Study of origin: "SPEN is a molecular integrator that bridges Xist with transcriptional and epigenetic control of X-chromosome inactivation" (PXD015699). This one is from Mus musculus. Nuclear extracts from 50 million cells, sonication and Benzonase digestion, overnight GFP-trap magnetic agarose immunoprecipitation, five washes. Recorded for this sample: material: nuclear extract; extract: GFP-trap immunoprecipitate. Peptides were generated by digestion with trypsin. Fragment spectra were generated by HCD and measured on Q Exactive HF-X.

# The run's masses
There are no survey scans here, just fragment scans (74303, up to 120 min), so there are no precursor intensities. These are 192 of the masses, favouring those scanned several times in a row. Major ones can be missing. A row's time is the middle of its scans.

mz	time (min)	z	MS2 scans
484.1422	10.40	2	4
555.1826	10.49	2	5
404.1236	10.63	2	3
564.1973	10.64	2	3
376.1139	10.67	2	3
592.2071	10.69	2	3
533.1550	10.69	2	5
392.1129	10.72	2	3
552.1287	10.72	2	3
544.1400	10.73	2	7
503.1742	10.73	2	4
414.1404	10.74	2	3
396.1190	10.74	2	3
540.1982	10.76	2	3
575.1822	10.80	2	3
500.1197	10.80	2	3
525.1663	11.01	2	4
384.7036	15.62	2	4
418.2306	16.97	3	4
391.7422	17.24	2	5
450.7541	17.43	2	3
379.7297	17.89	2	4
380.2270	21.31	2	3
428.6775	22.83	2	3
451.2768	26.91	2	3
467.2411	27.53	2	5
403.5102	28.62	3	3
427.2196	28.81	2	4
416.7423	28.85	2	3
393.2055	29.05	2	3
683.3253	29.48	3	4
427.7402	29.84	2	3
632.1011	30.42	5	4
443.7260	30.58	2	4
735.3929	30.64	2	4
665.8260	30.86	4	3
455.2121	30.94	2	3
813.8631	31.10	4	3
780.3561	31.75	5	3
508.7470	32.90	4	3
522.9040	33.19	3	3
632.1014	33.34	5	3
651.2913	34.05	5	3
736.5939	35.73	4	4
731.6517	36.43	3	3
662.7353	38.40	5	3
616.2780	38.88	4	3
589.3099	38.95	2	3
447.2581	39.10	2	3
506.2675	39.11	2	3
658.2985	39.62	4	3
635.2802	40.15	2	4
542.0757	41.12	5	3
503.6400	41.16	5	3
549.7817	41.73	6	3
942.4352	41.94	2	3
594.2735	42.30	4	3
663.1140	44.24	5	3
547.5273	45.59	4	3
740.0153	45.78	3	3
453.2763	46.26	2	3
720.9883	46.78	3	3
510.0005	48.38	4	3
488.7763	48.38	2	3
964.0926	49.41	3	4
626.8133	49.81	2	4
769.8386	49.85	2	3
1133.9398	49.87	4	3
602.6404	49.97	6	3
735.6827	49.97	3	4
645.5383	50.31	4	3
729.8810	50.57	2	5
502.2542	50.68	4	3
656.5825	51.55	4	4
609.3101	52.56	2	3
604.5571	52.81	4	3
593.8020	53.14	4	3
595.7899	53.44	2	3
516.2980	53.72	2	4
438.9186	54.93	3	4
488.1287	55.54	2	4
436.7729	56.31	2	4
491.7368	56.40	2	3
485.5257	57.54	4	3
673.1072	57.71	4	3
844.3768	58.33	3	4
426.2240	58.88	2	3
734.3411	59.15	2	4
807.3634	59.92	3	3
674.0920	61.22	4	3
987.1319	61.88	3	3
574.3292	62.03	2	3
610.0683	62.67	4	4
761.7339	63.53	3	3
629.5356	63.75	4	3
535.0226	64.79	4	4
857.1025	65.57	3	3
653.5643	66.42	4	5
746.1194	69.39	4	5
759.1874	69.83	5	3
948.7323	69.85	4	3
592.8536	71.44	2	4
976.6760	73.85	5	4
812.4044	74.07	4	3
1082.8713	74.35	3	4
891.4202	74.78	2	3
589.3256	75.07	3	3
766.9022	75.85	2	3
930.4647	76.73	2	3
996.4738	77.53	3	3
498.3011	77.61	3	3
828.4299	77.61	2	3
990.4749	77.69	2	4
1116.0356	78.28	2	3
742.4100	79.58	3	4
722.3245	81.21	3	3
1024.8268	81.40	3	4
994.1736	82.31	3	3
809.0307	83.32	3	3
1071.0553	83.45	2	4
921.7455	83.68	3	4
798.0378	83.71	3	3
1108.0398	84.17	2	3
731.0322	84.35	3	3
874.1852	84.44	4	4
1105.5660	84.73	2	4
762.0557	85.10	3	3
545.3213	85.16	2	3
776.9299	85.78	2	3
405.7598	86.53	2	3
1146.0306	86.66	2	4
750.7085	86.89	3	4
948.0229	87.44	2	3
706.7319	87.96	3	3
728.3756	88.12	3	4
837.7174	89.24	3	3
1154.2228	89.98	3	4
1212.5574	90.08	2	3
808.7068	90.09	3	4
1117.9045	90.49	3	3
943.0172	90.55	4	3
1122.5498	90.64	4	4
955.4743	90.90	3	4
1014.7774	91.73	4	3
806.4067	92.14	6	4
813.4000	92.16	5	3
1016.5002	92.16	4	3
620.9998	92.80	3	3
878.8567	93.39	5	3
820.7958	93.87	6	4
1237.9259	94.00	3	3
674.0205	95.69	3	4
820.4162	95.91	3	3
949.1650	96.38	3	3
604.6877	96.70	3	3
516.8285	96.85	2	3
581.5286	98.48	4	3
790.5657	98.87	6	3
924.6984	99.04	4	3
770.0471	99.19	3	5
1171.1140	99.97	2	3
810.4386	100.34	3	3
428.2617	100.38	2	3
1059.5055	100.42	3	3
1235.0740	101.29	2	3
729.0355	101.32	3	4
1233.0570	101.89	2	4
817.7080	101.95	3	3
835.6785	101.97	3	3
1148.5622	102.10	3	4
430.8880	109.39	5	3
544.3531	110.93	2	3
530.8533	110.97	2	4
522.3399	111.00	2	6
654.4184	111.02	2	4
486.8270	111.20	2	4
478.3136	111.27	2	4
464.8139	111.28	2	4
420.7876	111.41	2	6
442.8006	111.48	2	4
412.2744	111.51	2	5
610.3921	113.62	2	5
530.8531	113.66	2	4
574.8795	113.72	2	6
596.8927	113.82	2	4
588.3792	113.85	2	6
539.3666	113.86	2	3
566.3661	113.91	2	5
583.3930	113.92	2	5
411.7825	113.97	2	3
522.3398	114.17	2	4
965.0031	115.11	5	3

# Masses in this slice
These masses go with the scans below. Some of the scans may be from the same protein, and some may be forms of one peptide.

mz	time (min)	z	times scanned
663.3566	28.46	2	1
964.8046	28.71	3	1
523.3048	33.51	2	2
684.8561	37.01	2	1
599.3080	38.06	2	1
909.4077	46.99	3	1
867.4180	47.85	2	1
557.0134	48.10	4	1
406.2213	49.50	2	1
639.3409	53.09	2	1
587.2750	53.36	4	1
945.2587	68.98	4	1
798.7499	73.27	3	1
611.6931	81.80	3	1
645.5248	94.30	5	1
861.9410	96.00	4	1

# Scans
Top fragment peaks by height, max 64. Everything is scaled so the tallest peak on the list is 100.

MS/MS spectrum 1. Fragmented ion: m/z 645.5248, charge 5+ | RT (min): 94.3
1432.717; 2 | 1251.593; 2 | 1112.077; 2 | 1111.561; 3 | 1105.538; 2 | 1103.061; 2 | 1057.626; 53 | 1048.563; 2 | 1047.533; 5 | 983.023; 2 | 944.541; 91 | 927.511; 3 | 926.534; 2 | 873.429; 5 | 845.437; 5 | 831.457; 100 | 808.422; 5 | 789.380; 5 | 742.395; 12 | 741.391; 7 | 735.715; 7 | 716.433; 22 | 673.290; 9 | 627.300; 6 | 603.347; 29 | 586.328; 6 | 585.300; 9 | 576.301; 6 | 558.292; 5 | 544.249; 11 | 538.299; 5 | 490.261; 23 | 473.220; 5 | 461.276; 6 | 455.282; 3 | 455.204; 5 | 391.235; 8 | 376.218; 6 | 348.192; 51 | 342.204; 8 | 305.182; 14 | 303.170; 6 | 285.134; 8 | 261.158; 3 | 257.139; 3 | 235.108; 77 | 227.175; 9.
Likeliest peptide: HFSTAEETVQEEEKEIYRQLLQMVTGK, 90%
Source protein: Sentrin-specific protease 1 (Senp1, P59110)
Fragment matches: 257.139 is a2; 285.134 is b2; 305.182 is y3; 455.204 is b4-H2O; 473.220 is b4; 544.249 is b5; 673.290 is b6; 741.391 is y18+++; 983.023 is y16++; 1047.533 is y17++; 1103.061 is y18-NH3++; 1111.561 is y18++
Likely interfering peptide: SFLLDLLNATGK [z=2] - 235.108 is b2; 348.192 is b3; 376.218 is y4; 461.276 is b4; 490.261 is y5; 576.301 is b5; 603.347 is y6; 831.457 is y8; 944.541 is y9; 1057.626 is y10

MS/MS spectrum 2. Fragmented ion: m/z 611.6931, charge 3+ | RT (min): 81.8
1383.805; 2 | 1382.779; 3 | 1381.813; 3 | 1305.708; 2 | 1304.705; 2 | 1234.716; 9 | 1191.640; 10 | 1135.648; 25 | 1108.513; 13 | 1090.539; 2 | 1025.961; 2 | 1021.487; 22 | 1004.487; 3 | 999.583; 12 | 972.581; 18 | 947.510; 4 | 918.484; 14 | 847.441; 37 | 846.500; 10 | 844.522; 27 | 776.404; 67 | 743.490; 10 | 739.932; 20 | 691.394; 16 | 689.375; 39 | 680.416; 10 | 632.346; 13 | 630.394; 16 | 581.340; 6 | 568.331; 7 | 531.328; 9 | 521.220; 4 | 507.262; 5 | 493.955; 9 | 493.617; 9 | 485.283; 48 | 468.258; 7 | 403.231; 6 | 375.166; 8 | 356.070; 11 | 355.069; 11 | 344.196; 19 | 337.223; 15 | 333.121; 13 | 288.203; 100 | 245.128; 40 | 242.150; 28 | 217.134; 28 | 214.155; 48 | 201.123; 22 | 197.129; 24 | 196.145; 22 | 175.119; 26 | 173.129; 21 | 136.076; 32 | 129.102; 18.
Likeliest peptide: QILPFVYQTIVKDIR, 99%
Source protein: 5'-3' exoribonuclease 1 (Xrn1, P97789)
Fragment matches: 136.076 is Imm-Y; 175.119 is y1; 214.155 is a2; 217.134 is internal PF-CO; 242.150 is b2; 245.128 is internal PF; 288.203 is y2; 337.223 is b3-H2O; 344.196 is internal PFV; 403.231 is y3; 493.617 is y12+++; 493.955 is y12+++ iso1; 507.262 is internal PFVY; 531.328 is y4; 568.331 is y9++; 581.340 is b5-H2O; 630.394 is y5; 680.416 is b6-H2O; 691.394 is y11++; 739.932 is y12++; 743.490 is y6; 844.522 is y7; 972.581 is y8; 1135.648 is y9; 1234.716 is y10

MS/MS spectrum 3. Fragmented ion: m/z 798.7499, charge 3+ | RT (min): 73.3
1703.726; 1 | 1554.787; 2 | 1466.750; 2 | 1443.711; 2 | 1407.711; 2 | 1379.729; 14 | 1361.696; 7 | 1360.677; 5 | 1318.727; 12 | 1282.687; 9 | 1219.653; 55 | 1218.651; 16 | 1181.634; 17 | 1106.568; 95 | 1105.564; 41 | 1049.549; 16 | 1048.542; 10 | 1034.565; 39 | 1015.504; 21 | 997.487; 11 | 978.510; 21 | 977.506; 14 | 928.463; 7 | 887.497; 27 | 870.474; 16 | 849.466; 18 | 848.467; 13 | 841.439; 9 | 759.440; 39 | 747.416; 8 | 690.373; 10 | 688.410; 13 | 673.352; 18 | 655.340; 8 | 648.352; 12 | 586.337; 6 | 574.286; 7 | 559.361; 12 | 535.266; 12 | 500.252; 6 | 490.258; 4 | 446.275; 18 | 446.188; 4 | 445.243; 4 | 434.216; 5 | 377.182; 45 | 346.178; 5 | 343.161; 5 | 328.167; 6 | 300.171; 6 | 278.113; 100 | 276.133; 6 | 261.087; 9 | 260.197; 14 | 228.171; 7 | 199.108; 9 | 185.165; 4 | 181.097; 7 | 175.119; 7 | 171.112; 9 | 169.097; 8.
Likeliest peptide: VKESQTPASSPTFFQAELWIK, 99%
Source protein: Sentrin-specific protease 1 (Senp1, P59110)
Fragment matches: 228.171 is b2; 260.197 is y2; 328.167 is internal PTF-H2O; 343.161 is internal PASS; 346.178 is internal PTF; 446.188 is internal ESQT; 446.275 is y3; 500.252 is internal AELW; 559.361 is y4; 655.340 is b6-H2O; 673.352 is b6; 688.410 is y5; 690.373 is y11++; 759.440 is y6; 841.439 is b8; 870.474 is y7-NH3; 887.497 is y7; 928.463 is b9; 997.487 is b10-H2O; 1015.504 is b10; 1034.565 is y8; 1181.634 is y9; 1282.687 is y10; 1360.677 is b13; 1379.729 is y11; 1466.750 is y12
Likely interfering peptide: YNVLGAETVLTQMR [z=2] - 175.119 is y1; 278.113 is b2; 377.182 is b3; 434.216 is y3; 535.266 is y4; 648.352 is y5; 747.416 is y6; 848.467 is y7; 977.506 is y8; 1048.542 is y9; 1105.564 is y10; 1218.651 is y11

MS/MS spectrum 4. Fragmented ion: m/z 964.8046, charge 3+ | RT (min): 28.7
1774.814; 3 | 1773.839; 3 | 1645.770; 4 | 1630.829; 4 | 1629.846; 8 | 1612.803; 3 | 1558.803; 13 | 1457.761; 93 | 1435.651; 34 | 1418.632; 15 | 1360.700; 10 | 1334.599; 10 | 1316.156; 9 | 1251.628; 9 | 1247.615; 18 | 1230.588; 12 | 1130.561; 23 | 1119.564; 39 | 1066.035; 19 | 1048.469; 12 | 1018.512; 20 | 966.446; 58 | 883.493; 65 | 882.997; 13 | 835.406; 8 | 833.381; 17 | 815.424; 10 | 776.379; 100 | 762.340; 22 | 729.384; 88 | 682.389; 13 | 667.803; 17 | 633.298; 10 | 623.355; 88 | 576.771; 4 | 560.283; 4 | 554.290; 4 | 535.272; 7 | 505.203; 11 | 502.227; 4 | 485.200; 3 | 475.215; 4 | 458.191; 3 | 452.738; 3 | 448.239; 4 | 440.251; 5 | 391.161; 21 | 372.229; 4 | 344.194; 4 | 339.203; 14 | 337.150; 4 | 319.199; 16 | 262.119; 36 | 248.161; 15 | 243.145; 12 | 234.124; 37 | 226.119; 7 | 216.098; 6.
Likeliest peptide: NFENKEAQSSQATPLQTNKPGSSEATK, 99%
Source protein: 5'-3' exoribonuclease 1 (Xrn1, P97789)
Fragment matches: 216.098 is internal QS; 234.124 is a2; 243.145 is internal NK; 248.161 is y2; 262.119 is b2; 319.199 is y3; 339.203 is internal PLQ; 344.194 is internal TNK; 391.161 is b3; 440.251 is internal TPLQ; 448.239 is y4; 452.738 is y9++; 458.191 is internal PGSSE; 505.203 is b4; 535.272 is y5; 554.290 is internal PLQTN; 560.283 is y11++; 633.298 is b5; 667.803 is b12++; 682.389 is internal PLQTNK; 729.384 is y14++; 762.340 is b6; 776.379 is y8; 815.424 is y16++; 833.381 is b7; 1018.512 is y10; 1048.469 is b9; 1066.035 is y21++; 1119.564 is y11; 1130.561 is y22++; 1230.588 is y12-NH3; 1247.615 is y12; 1251.628 is y24++; 1316.156 is y25++; 1334.599 is b12; 1360.700 is y13; 1418.632 is b13-NH3; 1435.651 is b13; 1457.761 is y14; 1558.803 is y15; 1612.803 is y16-NH3; 1629.846 is y16; 1645.770 is b15; 1773.839 is b16

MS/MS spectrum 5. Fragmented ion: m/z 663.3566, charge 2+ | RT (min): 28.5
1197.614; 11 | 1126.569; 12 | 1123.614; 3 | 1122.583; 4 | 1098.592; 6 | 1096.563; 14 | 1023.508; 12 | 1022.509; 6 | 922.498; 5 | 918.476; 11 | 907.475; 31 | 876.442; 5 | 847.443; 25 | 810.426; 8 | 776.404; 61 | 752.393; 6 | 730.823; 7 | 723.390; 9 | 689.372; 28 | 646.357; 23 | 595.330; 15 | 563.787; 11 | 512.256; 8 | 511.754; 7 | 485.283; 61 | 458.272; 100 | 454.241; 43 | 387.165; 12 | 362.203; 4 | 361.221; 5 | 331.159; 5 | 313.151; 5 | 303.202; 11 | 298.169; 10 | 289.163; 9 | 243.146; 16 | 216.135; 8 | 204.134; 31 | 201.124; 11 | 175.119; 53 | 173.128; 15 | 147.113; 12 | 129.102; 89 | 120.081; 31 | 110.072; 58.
Likeliest peptide: KTSSGLSNTFVGK, 99%
Source protein: Sentrin-specific protease 1 (Senp1, P59110)
Fragment matches: 120.081 is Imm-F; 129.102 is y1-H2O; 147.113 is y1; 204.134 is y2; 303.202 is y3; 512.256 is b10++; 752.393 is y7; 876.442 is b9; 922.498 is y9; 1023.508 is b10; 1096.563 is y11; 1122.583 is b11; 1197.614 is y12

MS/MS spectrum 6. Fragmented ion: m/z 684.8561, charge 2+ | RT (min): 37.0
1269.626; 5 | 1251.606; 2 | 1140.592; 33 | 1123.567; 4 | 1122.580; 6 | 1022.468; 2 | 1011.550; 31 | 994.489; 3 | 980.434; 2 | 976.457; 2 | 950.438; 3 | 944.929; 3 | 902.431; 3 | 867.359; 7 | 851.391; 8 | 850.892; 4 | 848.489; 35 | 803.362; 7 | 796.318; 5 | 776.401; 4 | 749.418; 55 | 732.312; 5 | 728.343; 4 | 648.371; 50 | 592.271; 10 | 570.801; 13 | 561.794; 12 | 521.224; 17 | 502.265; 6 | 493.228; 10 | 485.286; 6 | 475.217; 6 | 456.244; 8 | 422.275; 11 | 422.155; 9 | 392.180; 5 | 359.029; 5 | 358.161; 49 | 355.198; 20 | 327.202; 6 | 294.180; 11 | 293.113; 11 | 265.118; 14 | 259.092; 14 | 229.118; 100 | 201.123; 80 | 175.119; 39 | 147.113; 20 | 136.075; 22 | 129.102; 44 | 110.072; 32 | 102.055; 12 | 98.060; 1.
Likeliest peptide: VEEYVTPEKFK, 99%
Source protein: Lipoyl synthase, mitochondrial (Lias, Q99M04)
Fragment matches: 102.055 is Imm-E; 129.102 is y1-H2O; 136.075 is Imm-Y; 147.113 is y1; 201.123 is a2; 229.118 is b2; 259.092 is internal EE; 265.118 is internal EY-CO; 293.113 is internal EY; 294.180 is y2; 355.198 is internal PEK; 358.161 is b3; 392.180 is internal EYV; 422.155 is internal EEY; 422.275 is y3; 456.244 is internal TPEK; 493.228 is a4; 502.265 is internal PEKF; 521.224 is b4; 561.794 is y9-H2O++; 570.801 is y9++; 648.371 is y5; 749.418 is y6; 848.489 is y7; 1011.550 is y8; 1122.580 is y9-H2O; 1123.567 is y9-NH3; 1140.592 is y9; 1269.626 is y10

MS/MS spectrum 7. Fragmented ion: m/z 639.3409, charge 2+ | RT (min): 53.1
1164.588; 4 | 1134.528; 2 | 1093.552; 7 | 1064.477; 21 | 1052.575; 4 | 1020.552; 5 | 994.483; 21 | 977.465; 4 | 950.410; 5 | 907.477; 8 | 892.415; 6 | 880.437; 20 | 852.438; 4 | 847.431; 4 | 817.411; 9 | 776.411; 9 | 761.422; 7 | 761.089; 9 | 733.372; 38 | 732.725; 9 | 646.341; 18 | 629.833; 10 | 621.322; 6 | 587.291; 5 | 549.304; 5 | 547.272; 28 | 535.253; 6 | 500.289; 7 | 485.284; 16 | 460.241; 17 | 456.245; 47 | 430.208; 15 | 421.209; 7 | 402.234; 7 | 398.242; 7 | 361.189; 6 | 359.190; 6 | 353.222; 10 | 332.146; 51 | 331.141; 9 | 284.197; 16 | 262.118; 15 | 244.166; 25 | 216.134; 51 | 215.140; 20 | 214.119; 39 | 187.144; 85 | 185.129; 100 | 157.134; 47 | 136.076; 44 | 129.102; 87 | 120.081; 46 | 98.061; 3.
Likeliest peptide: LAVNFSVSKPSE, 99%
Source protein: 5'-3' exoribonuclease 1 (Xrn1, P97789)
Fragment matches: 120.081 is Imm-F; 157.134 is a2; 185.129 is b2; 214.119 is internal VN; 216.134 is internal SK; 262.118 is internal NF; 284.197 is b3; 332.146 is y3; 361.189 is internal VNF; 398.242 is b4; 402.234 is internal SVSK; 421.209 is internal FSVS; 460.241 is y4; 547.272 is y5; 646.341 is y6; 733.372 is y7; 880.437 is y8; 977.465 is y9-NH3; 994.483 is y9; 1093.552 is y10; 1164.588 is y11

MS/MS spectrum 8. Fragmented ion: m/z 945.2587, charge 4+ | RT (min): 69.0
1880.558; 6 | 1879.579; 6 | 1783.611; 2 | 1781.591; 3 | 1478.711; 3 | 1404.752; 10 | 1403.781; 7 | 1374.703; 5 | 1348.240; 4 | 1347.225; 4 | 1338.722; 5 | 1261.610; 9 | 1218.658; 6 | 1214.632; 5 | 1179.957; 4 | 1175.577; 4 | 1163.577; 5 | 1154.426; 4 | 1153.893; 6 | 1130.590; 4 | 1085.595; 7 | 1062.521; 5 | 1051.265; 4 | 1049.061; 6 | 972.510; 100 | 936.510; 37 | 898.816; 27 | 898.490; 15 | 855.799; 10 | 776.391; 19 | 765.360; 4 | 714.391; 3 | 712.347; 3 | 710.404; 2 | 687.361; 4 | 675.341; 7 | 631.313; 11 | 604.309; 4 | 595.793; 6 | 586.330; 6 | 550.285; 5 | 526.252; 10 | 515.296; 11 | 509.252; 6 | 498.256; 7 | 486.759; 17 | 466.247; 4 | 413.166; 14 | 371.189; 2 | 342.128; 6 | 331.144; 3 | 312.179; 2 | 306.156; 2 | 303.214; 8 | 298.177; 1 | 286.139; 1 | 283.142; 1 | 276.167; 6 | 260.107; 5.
Likeliest peptide: LQEQEHAVLDSVELHLRVPLEKEIPVTAAQETR, 90%
Source protein: Sentrin-specific protease 1 (Senp1, P59110)
Fragment matches: 276.167 is y2; 298.177 is internal PVT; 371.189 is b3; 486.759 is y9++; 604.309 is y5; 675.341 is y6; 765.360 is b6; 776.391 is y7; 898.490 is b23+++; 898.816 is b23+++ iso1; 972.510 is y9; 1049.061 is b18++; 1085.595 is y10; 1163.577 is b10; 1214.632 is y11; 1218.658 is b21++; 1338.722 is b23-NH3++; 1347.225 is b23++; 1403.781 is b24++; 1478.711 is b13

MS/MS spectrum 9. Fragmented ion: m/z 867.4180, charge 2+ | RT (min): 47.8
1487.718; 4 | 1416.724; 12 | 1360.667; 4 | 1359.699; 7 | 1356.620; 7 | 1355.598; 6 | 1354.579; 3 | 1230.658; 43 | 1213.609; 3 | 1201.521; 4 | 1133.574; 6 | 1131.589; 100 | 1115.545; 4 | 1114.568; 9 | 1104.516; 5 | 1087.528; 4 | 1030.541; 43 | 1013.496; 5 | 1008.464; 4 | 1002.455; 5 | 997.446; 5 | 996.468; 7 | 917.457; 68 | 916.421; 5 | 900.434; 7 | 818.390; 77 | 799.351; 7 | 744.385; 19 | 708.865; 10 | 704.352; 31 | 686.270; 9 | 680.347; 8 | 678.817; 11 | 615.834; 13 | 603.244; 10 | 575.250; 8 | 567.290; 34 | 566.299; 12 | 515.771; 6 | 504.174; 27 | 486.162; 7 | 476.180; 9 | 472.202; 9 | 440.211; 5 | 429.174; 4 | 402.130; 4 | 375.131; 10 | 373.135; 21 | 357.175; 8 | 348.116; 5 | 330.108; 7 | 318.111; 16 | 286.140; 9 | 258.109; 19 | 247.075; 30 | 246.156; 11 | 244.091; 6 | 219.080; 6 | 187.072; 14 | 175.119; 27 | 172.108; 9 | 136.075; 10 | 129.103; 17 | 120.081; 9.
Likeliest peptide: MDAGEVTLVNHGSTFR, 99%
Source protein: Sentrin-specific protease 1 (Senp1, P59110)
Fragment matches: 120.081 is Imm-F; 175.119 is y1; 187.072 is internal DA; 219.080 is a2; 244.091 is internal DAG; 247.075 is b2; 258.109 is internal AGE; 286.140 is internal GEV; 318.111 is b3; 357.175 is internal AGEV; 373.135 is internal DAGE; 375.131 is b4; 476.180 is a5; 486.162 is b5-H2O; 504.174 is b5; 515.771 is y9++; 566.299 is y10++; 567.290 is y5; 575.250 is a6; 603.244 is b6; 615.834 is y11++; 680.347 is y12++; 704.352 is y6; 708.865 is y13++; 744.385 is y14++; 818.390 is y7; 900.434 is y8-NH3; 917.457 is y8; 1030.541 is y9; 1114.568 is y10-NH3; 1131.589 is y10; 1230.658 is y11; 1359.699 is y12; 1416.724 is y13

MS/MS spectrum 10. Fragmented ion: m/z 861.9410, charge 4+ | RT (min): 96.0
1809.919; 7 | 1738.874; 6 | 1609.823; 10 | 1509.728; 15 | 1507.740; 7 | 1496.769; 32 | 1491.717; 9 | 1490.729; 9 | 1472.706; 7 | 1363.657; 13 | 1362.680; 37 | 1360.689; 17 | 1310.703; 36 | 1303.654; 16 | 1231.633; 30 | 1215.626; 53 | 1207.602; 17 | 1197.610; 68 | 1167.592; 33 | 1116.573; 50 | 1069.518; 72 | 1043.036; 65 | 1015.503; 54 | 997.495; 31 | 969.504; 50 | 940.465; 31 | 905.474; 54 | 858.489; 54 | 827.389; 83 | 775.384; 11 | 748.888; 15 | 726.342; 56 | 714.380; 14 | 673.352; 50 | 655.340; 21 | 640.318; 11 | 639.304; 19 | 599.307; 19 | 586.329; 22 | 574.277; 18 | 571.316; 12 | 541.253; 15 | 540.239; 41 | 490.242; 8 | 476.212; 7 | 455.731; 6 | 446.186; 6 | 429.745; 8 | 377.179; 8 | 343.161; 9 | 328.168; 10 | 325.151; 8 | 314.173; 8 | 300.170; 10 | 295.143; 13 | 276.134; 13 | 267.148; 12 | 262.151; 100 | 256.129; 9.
Relative to scan 3, the neutral mass is about 1050.51 Da heavier. Shared peaks include scan 3's b6, b10 and b13. Shifted by that mass, divided by the ion's charge: that scan's y2 to 1310.703 (y11 here), y3 to 1496.769 (y12 here), y6 to 1809.919 (y15 here), y11++ to 1215.626 (y20++ here).
Likeliest peptide: VKESQTPASSPTFFQAELWIKELTSVYDSR, 99%
Source protein: Sentrin-specific protease 1 (Senp1, P59110)
Fragment matches: 256.129 is internal PAS; 262.151 is y2; 267.148 is internal FF-CO; 276.134 is internal FQ; 295.143 is internal FF; 300.170 is internal LW; 314.173 is internal AEL; 328.168 is b6-H2O++; 343.161 is internal PASS; 377.179 is y3; 446.186 is internal ESQT; 455.731 is b9-H2O++; 476.212 is internal FQAE; 540.239 is y4; 599.307 is y10++; 639.304 is y5; 655.340 is b6-H2O; 673.352 is b6; 726.342 is y6; 748.888 is y12++; 827.389 is y7; 905.474 is y15++; 940.465 is y8; 969.504 is y16++; 997.495 is b10-H2O; 1015.503 is b10; 1043.036 is y17++; 1069.518 is y9; 1116.573 is y18++; 1197.610 is y10; 1215.626 is y20++; 1310.703 is y11; 1360.689 is b13; 1490.729 is b14-NH3; 1496.769 is y12; 1507.740 is b14; 1738.874 is y14; 1809.919 is y15

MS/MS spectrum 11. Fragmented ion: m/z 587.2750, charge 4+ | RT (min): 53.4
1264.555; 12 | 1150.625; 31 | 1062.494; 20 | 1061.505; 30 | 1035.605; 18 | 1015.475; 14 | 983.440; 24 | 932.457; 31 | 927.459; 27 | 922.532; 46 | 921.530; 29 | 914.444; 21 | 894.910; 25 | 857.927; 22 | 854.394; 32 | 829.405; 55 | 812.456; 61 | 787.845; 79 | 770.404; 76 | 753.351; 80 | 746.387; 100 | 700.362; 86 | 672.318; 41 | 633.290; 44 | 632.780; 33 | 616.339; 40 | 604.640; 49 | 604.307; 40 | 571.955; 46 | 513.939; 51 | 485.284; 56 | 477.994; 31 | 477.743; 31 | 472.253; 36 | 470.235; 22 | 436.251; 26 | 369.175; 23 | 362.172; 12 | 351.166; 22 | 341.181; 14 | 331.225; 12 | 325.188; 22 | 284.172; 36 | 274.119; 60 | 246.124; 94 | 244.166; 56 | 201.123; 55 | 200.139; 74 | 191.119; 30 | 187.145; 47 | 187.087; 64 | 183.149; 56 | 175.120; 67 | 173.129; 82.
Likeliest peptide: SWQGVTIYFSGHETPGEGEHK, 90%
Source protein: 5'-3' exoribonuclease 1 (Xrn1, P97789)
Fragment matches: 246.124 is a2; 274.119 is b2; 284.172 is y2; 470.235 is y4; 632.780 is y12++; 753.351 is y7; 787.845 is y14++; 854.394 is y8; 894.910 is y16++; 983.440 is y9; 1264.555 is y12
Likely interfering peptide: KGFNEGLWEIDNNPK [z=3] - 244.166 is y2; 472.253 is y4; 700.362 is y6; 829.405 is y7; 932.457 is b8; 1015.475 is y8; 1061.505 is b9

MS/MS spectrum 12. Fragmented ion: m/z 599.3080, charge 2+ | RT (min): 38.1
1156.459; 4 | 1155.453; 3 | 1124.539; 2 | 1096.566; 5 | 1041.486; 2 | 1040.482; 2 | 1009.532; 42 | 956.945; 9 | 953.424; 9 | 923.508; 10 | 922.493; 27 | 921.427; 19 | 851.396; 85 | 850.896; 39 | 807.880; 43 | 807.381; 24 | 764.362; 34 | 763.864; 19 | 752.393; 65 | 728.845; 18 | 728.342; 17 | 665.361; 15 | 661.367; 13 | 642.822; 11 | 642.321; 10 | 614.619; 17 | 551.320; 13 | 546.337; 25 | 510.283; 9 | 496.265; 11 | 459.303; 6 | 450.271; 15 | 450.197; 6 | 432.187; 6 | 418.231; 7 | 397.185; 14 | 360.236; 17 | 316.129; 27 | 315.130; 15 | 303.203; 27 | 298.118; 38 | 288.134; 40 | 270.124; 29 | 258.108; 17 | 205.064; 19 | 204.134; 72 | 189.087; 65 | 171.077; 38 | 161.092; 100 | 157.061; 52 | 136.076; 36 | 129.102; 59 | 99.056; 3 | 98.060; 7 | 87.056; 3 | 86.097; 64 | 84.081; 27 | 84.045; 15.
Against scan 5, the neutral mass is about 128.10 Da lighter. Recurring here: scan 5's y2, y3, y7, y9 and y11.
Likeliest peptide: TSSGLSNTFVGK, 99%
Source protein: Sentrin-specific protease 1 (Senp1, P59110)
Fragment matches: 84.081 is Imm-K-NH3; 86.097 is Imm-L/I; 87.056 is Imm-N; 129.102 is y1-H2O; 161.092 is a2; 171.077 is b2-H2O; 189.087 is b2; 204.134 is y2; 258.108 is b3-H2O; 303.203 is y3; 315.130 is b4-H2O; 450.197 is internal SNTF; 450.271 is y4; 496.265 is y10-H2O++; 551.320 is y5; 665.361 is y6; 752.393 is y7; 922.493 is y9; 1009.532 is y10; 1096.566 is y11

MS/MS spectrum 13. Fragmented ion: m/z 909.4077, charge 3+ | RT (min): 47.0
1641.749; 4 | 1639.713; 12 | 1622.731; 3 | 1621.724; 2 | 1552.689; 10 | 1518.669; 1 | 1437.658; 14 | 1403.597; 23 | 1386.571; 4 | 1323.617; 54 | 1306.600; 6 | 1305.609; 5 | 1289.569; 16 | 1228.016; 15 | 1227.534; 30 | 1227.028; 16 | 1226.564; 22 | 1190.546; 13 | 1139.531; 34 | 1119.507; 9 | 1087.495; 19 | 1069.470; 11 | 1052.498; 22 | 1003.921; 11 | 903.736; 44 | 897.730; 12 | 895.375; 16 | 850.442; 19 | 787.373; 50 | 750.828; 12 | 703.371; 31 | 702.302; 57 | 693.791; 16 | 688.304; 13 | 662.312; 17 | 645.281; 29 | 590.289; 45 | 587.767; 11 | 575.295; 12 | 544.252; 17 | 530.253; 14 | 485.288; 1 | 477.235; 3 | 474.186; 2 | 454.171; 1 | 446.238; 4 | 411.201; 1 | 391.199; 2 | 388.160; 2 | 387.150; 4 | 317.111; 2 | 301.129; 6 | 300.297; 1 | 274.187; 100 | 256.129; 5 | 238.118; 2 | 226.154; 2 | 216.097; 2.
Likeliest peptide: SPAYRPDYHSDNPSSDSFLGSGDVR, 99%
Source protein: Sentrin-specific protease 1 (Senp1, P59110)
Fragment matches: 238.118 is b3-H2O; 256.129 is b3; 274.187 is y2; 301.129 is internal YH; 317.111 is internal SDN; 387.150 is internal PSSD; 388.160 is internal YHS; 446.238 is y4; 454.171 is internal HSDN; 474.186 is internal PSSDS; 544.252 is b9++; 575.295 is b5; 587.767 is b10++; 590.289 is y6; 645.281 is b11++; 662.312 is y13++; 693.791 is b12-NH3++; 702.302 is b12++; 703.371 is y7; 750.828 is b13++; 787.373 is b7; 850.442 is y8; 895.375 is b16++; 903.736 is precursor-NH3+++; 1052.498 is y10; 1087.495 is b9; 1139.531 is y11; 1226.564 is y12; 1227.028 is b23++; 1227.534 is y22-NH3++; 1305.609 is y13-H2O; 1306.600 is y13-NH3; 1323.617 is y13; 1386.571 is b12-NH3; 1403.597 is b12; 1437.658 is y14; 1552.689 is y15; 1639.713 is y16

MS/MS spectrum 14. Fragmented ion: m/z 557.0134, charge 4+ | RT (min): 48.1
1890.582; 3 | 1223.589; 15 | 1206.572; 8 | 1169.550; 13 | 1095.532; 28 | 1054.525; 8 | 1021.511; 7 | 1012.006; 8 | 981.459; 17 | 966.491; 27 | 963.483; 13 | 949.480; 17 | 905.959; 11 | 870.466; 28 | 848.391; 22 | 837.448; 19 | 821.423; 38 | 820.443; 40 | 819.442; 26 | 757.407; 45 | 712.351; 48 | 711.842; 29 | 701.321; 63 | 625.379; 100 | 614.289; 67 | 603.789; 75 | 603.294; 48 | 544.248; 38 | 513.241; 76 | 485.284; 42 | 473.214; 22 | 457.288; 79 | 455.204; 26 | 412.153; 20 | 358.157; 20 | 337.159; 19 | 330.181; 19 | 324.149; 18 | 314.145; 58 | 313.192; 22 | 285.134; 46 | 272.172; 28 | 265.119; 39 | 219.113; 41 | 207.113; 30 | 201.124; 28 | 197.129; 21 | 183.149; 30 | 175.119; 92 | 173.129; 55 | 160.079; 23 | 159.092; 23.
Compared with scan 1, the neutral mass is about 998.56 Da lighter. The peaks in common include that scan's b2, b4 and b5.
Likeliest peptide: HFSTAEETVQEEEKEIYR, 99%
Source protein: Sentrin-specific protease 1 (Senp1, P59110)
Fragment matches: 175.119 is y1; 285.134 is b2; 455.204 is b4-H2O; 473.214 is b4; 544.248 is b5; 603.294 is y9-H2O++; 603.789 is y9-NH3++; 712.351 is y11++; 819.442 is y6-H2O; 837.448 is y6; 966.491 is y7; 1095.532 is y8; 1206.572 is y9-NH3; 1223.589 is y9

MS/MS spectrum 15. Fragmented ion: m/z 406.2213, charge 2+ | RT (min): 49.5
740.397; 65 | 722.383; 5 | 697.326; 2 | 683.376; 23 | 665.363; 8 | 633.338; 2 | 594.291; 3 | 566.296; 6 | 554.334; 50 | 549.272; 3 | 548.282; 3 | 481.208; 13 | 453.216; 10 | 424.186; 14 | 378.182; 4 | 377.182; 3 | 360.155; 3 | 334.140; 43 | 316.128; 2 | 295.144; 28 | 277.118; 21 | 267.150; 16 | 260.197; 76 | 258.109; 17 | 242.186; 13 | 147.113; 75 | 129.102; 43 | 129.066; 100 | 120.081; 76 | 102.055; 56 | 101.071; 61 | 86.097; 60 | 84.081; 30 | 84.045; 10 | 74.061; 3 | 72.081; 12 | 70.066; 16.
Likeliest peptide: AGEFFLK, 99%
Source protein: Lipoyl synthase, mitochondrial (Lias, Q99M04)
Fragment matches: 84.045 is Imm-E-H2O; 84.081 is Imm-K-NH3; 86.097 is Imm-L/I; 101.071 is a2; 102.055 is Imm-E; 120.081 is Imm-F; 129.066 is b2; 129.102 is y1-H2O; 147.113 is y1; 242.186 is y2-H2O; 258.109 is b3; 260.197 is y2; 267.150 is internal FF-CO; 277.118 is internal EF; 295.144 is internal FF; 316.128 is internal GEF-H2O; 334.140 is internal GEF; 424.186 is internal EFF; 481.208 is internal GEFF; 554.334 is y4; 665.363 is y5-H2O; 683.376 is y5; 722.383 is y6-H2O; 740.397 is y6

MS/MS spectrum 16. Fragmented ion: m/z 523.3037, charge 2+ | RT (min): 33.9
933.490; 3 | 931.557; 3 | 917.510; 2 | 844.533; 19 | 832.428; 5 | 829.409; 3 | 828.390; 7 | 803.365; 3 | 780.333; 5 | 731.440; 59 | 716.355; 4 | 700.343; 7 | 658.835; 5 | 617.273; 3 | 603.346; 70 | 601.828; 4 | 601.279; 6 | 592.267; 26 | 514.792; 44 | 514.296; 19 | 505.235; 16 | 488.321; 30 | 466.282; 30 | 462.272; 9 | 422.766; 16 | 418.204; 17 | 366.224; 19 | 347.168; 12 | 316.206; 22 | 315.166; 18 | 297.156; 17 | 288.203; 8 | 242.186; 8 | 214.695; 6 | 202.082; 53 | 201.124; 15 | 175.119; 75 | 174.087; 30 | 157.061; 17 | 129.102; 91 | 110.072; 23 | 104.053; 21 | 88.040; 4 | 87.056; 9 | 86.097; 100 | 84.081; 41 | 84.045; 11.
Likeliest peptide: NSLKDSLLR, 99%
Source protein: Sentrin-specific protease 1 (Senp1, P59110)
Fragment matches: 84.081 is Imm-K-NH3; 86.097 is Imm-L/I; 87.056 is a1; 88.040 is Imm-D; 174.087 is a2; 175.119 is y1; 201.124 is internal SL; 202.082 is b2; 242.186 is internal LK; 288.203 is y2; 297.156 is b3-H2O; 315.166 is b3; 366.224 is y6++; 422.766 is y7++; 466.282 is y8++; 488.321 is y4; 514.296 is precursor-H2O++; 514.792 is precursor-NH3++; 603.346 is y5; 731.440 is y6; 844.533 is y7; 931.557 is y8

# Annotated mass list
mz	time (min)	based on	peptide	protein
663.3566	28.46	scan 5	KTSSGLSNTFVGK	Senp1
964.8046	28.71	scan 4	NFENKEAQSSQATPLQTNKPGSSEATK	Xrn1
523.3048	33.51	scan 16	NSLKDSLLR	Senp1
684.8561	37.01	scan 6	VEEYVTPEKFK	Lias
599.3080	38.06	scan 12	TSSGLSNTFVGK	Senp1
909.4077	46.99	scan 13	SPAYRPDYHSDNPSSDSFLGSGDVR	Senp1
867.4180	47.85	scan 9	MDAGEVTLVNHGSTFR	Senp1
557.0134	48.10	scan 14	HFSTAEETVQEEEKEIYR	Senp1
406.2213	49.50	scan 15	AGEFFLK	Lias
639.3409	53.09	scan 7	LAVNFSVSKPSE	Xrn1
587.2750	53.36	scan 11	SWQGVTIYFSGHETPGEGEHK	Xrn1
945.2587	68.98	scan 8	LQEQEHAVLDSVELHLRVPLEKEIPVTAAQETR	Senp1
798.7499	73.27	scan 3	VKESQTPASSPTFFQAELWIK	Senp1
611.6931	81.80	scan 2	QILPFVYQTIVKDIR	Xrn1
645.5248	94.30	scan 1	HFSTAEETVQEEEKEIYRQLLQMVTGK	Senp1
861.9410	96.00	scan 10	VKESQTPASSPTFFQAELWIKELTSVYDSR	Senp1

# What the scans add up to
- Scans 1, 3, 5, 8, 9, 10, 12, 13, 14 and 16: 10 peptides of Sentrin-specific protease 1 (Senp1, P59110). These scans cover residues 10-25, 64-88, 124-136, 178-204, 228-236, 319-348 and 371-403 of its 640 residues.
- Scans 2, 4, 7 and 11: 4 peptides of 5'-3' exoribonuclease 1 (Xrn1, P97789). These scans cover residues 160-180, 823-837, 1632-1658 and 1708-1719 of its 1719 residues.
- Scans 6 and 15: 2 peptides of Lipoyl synthase, mitochondrial (Lias, Q99M04). These scans cover residues 318-328 and 354-360 of its 373 residues.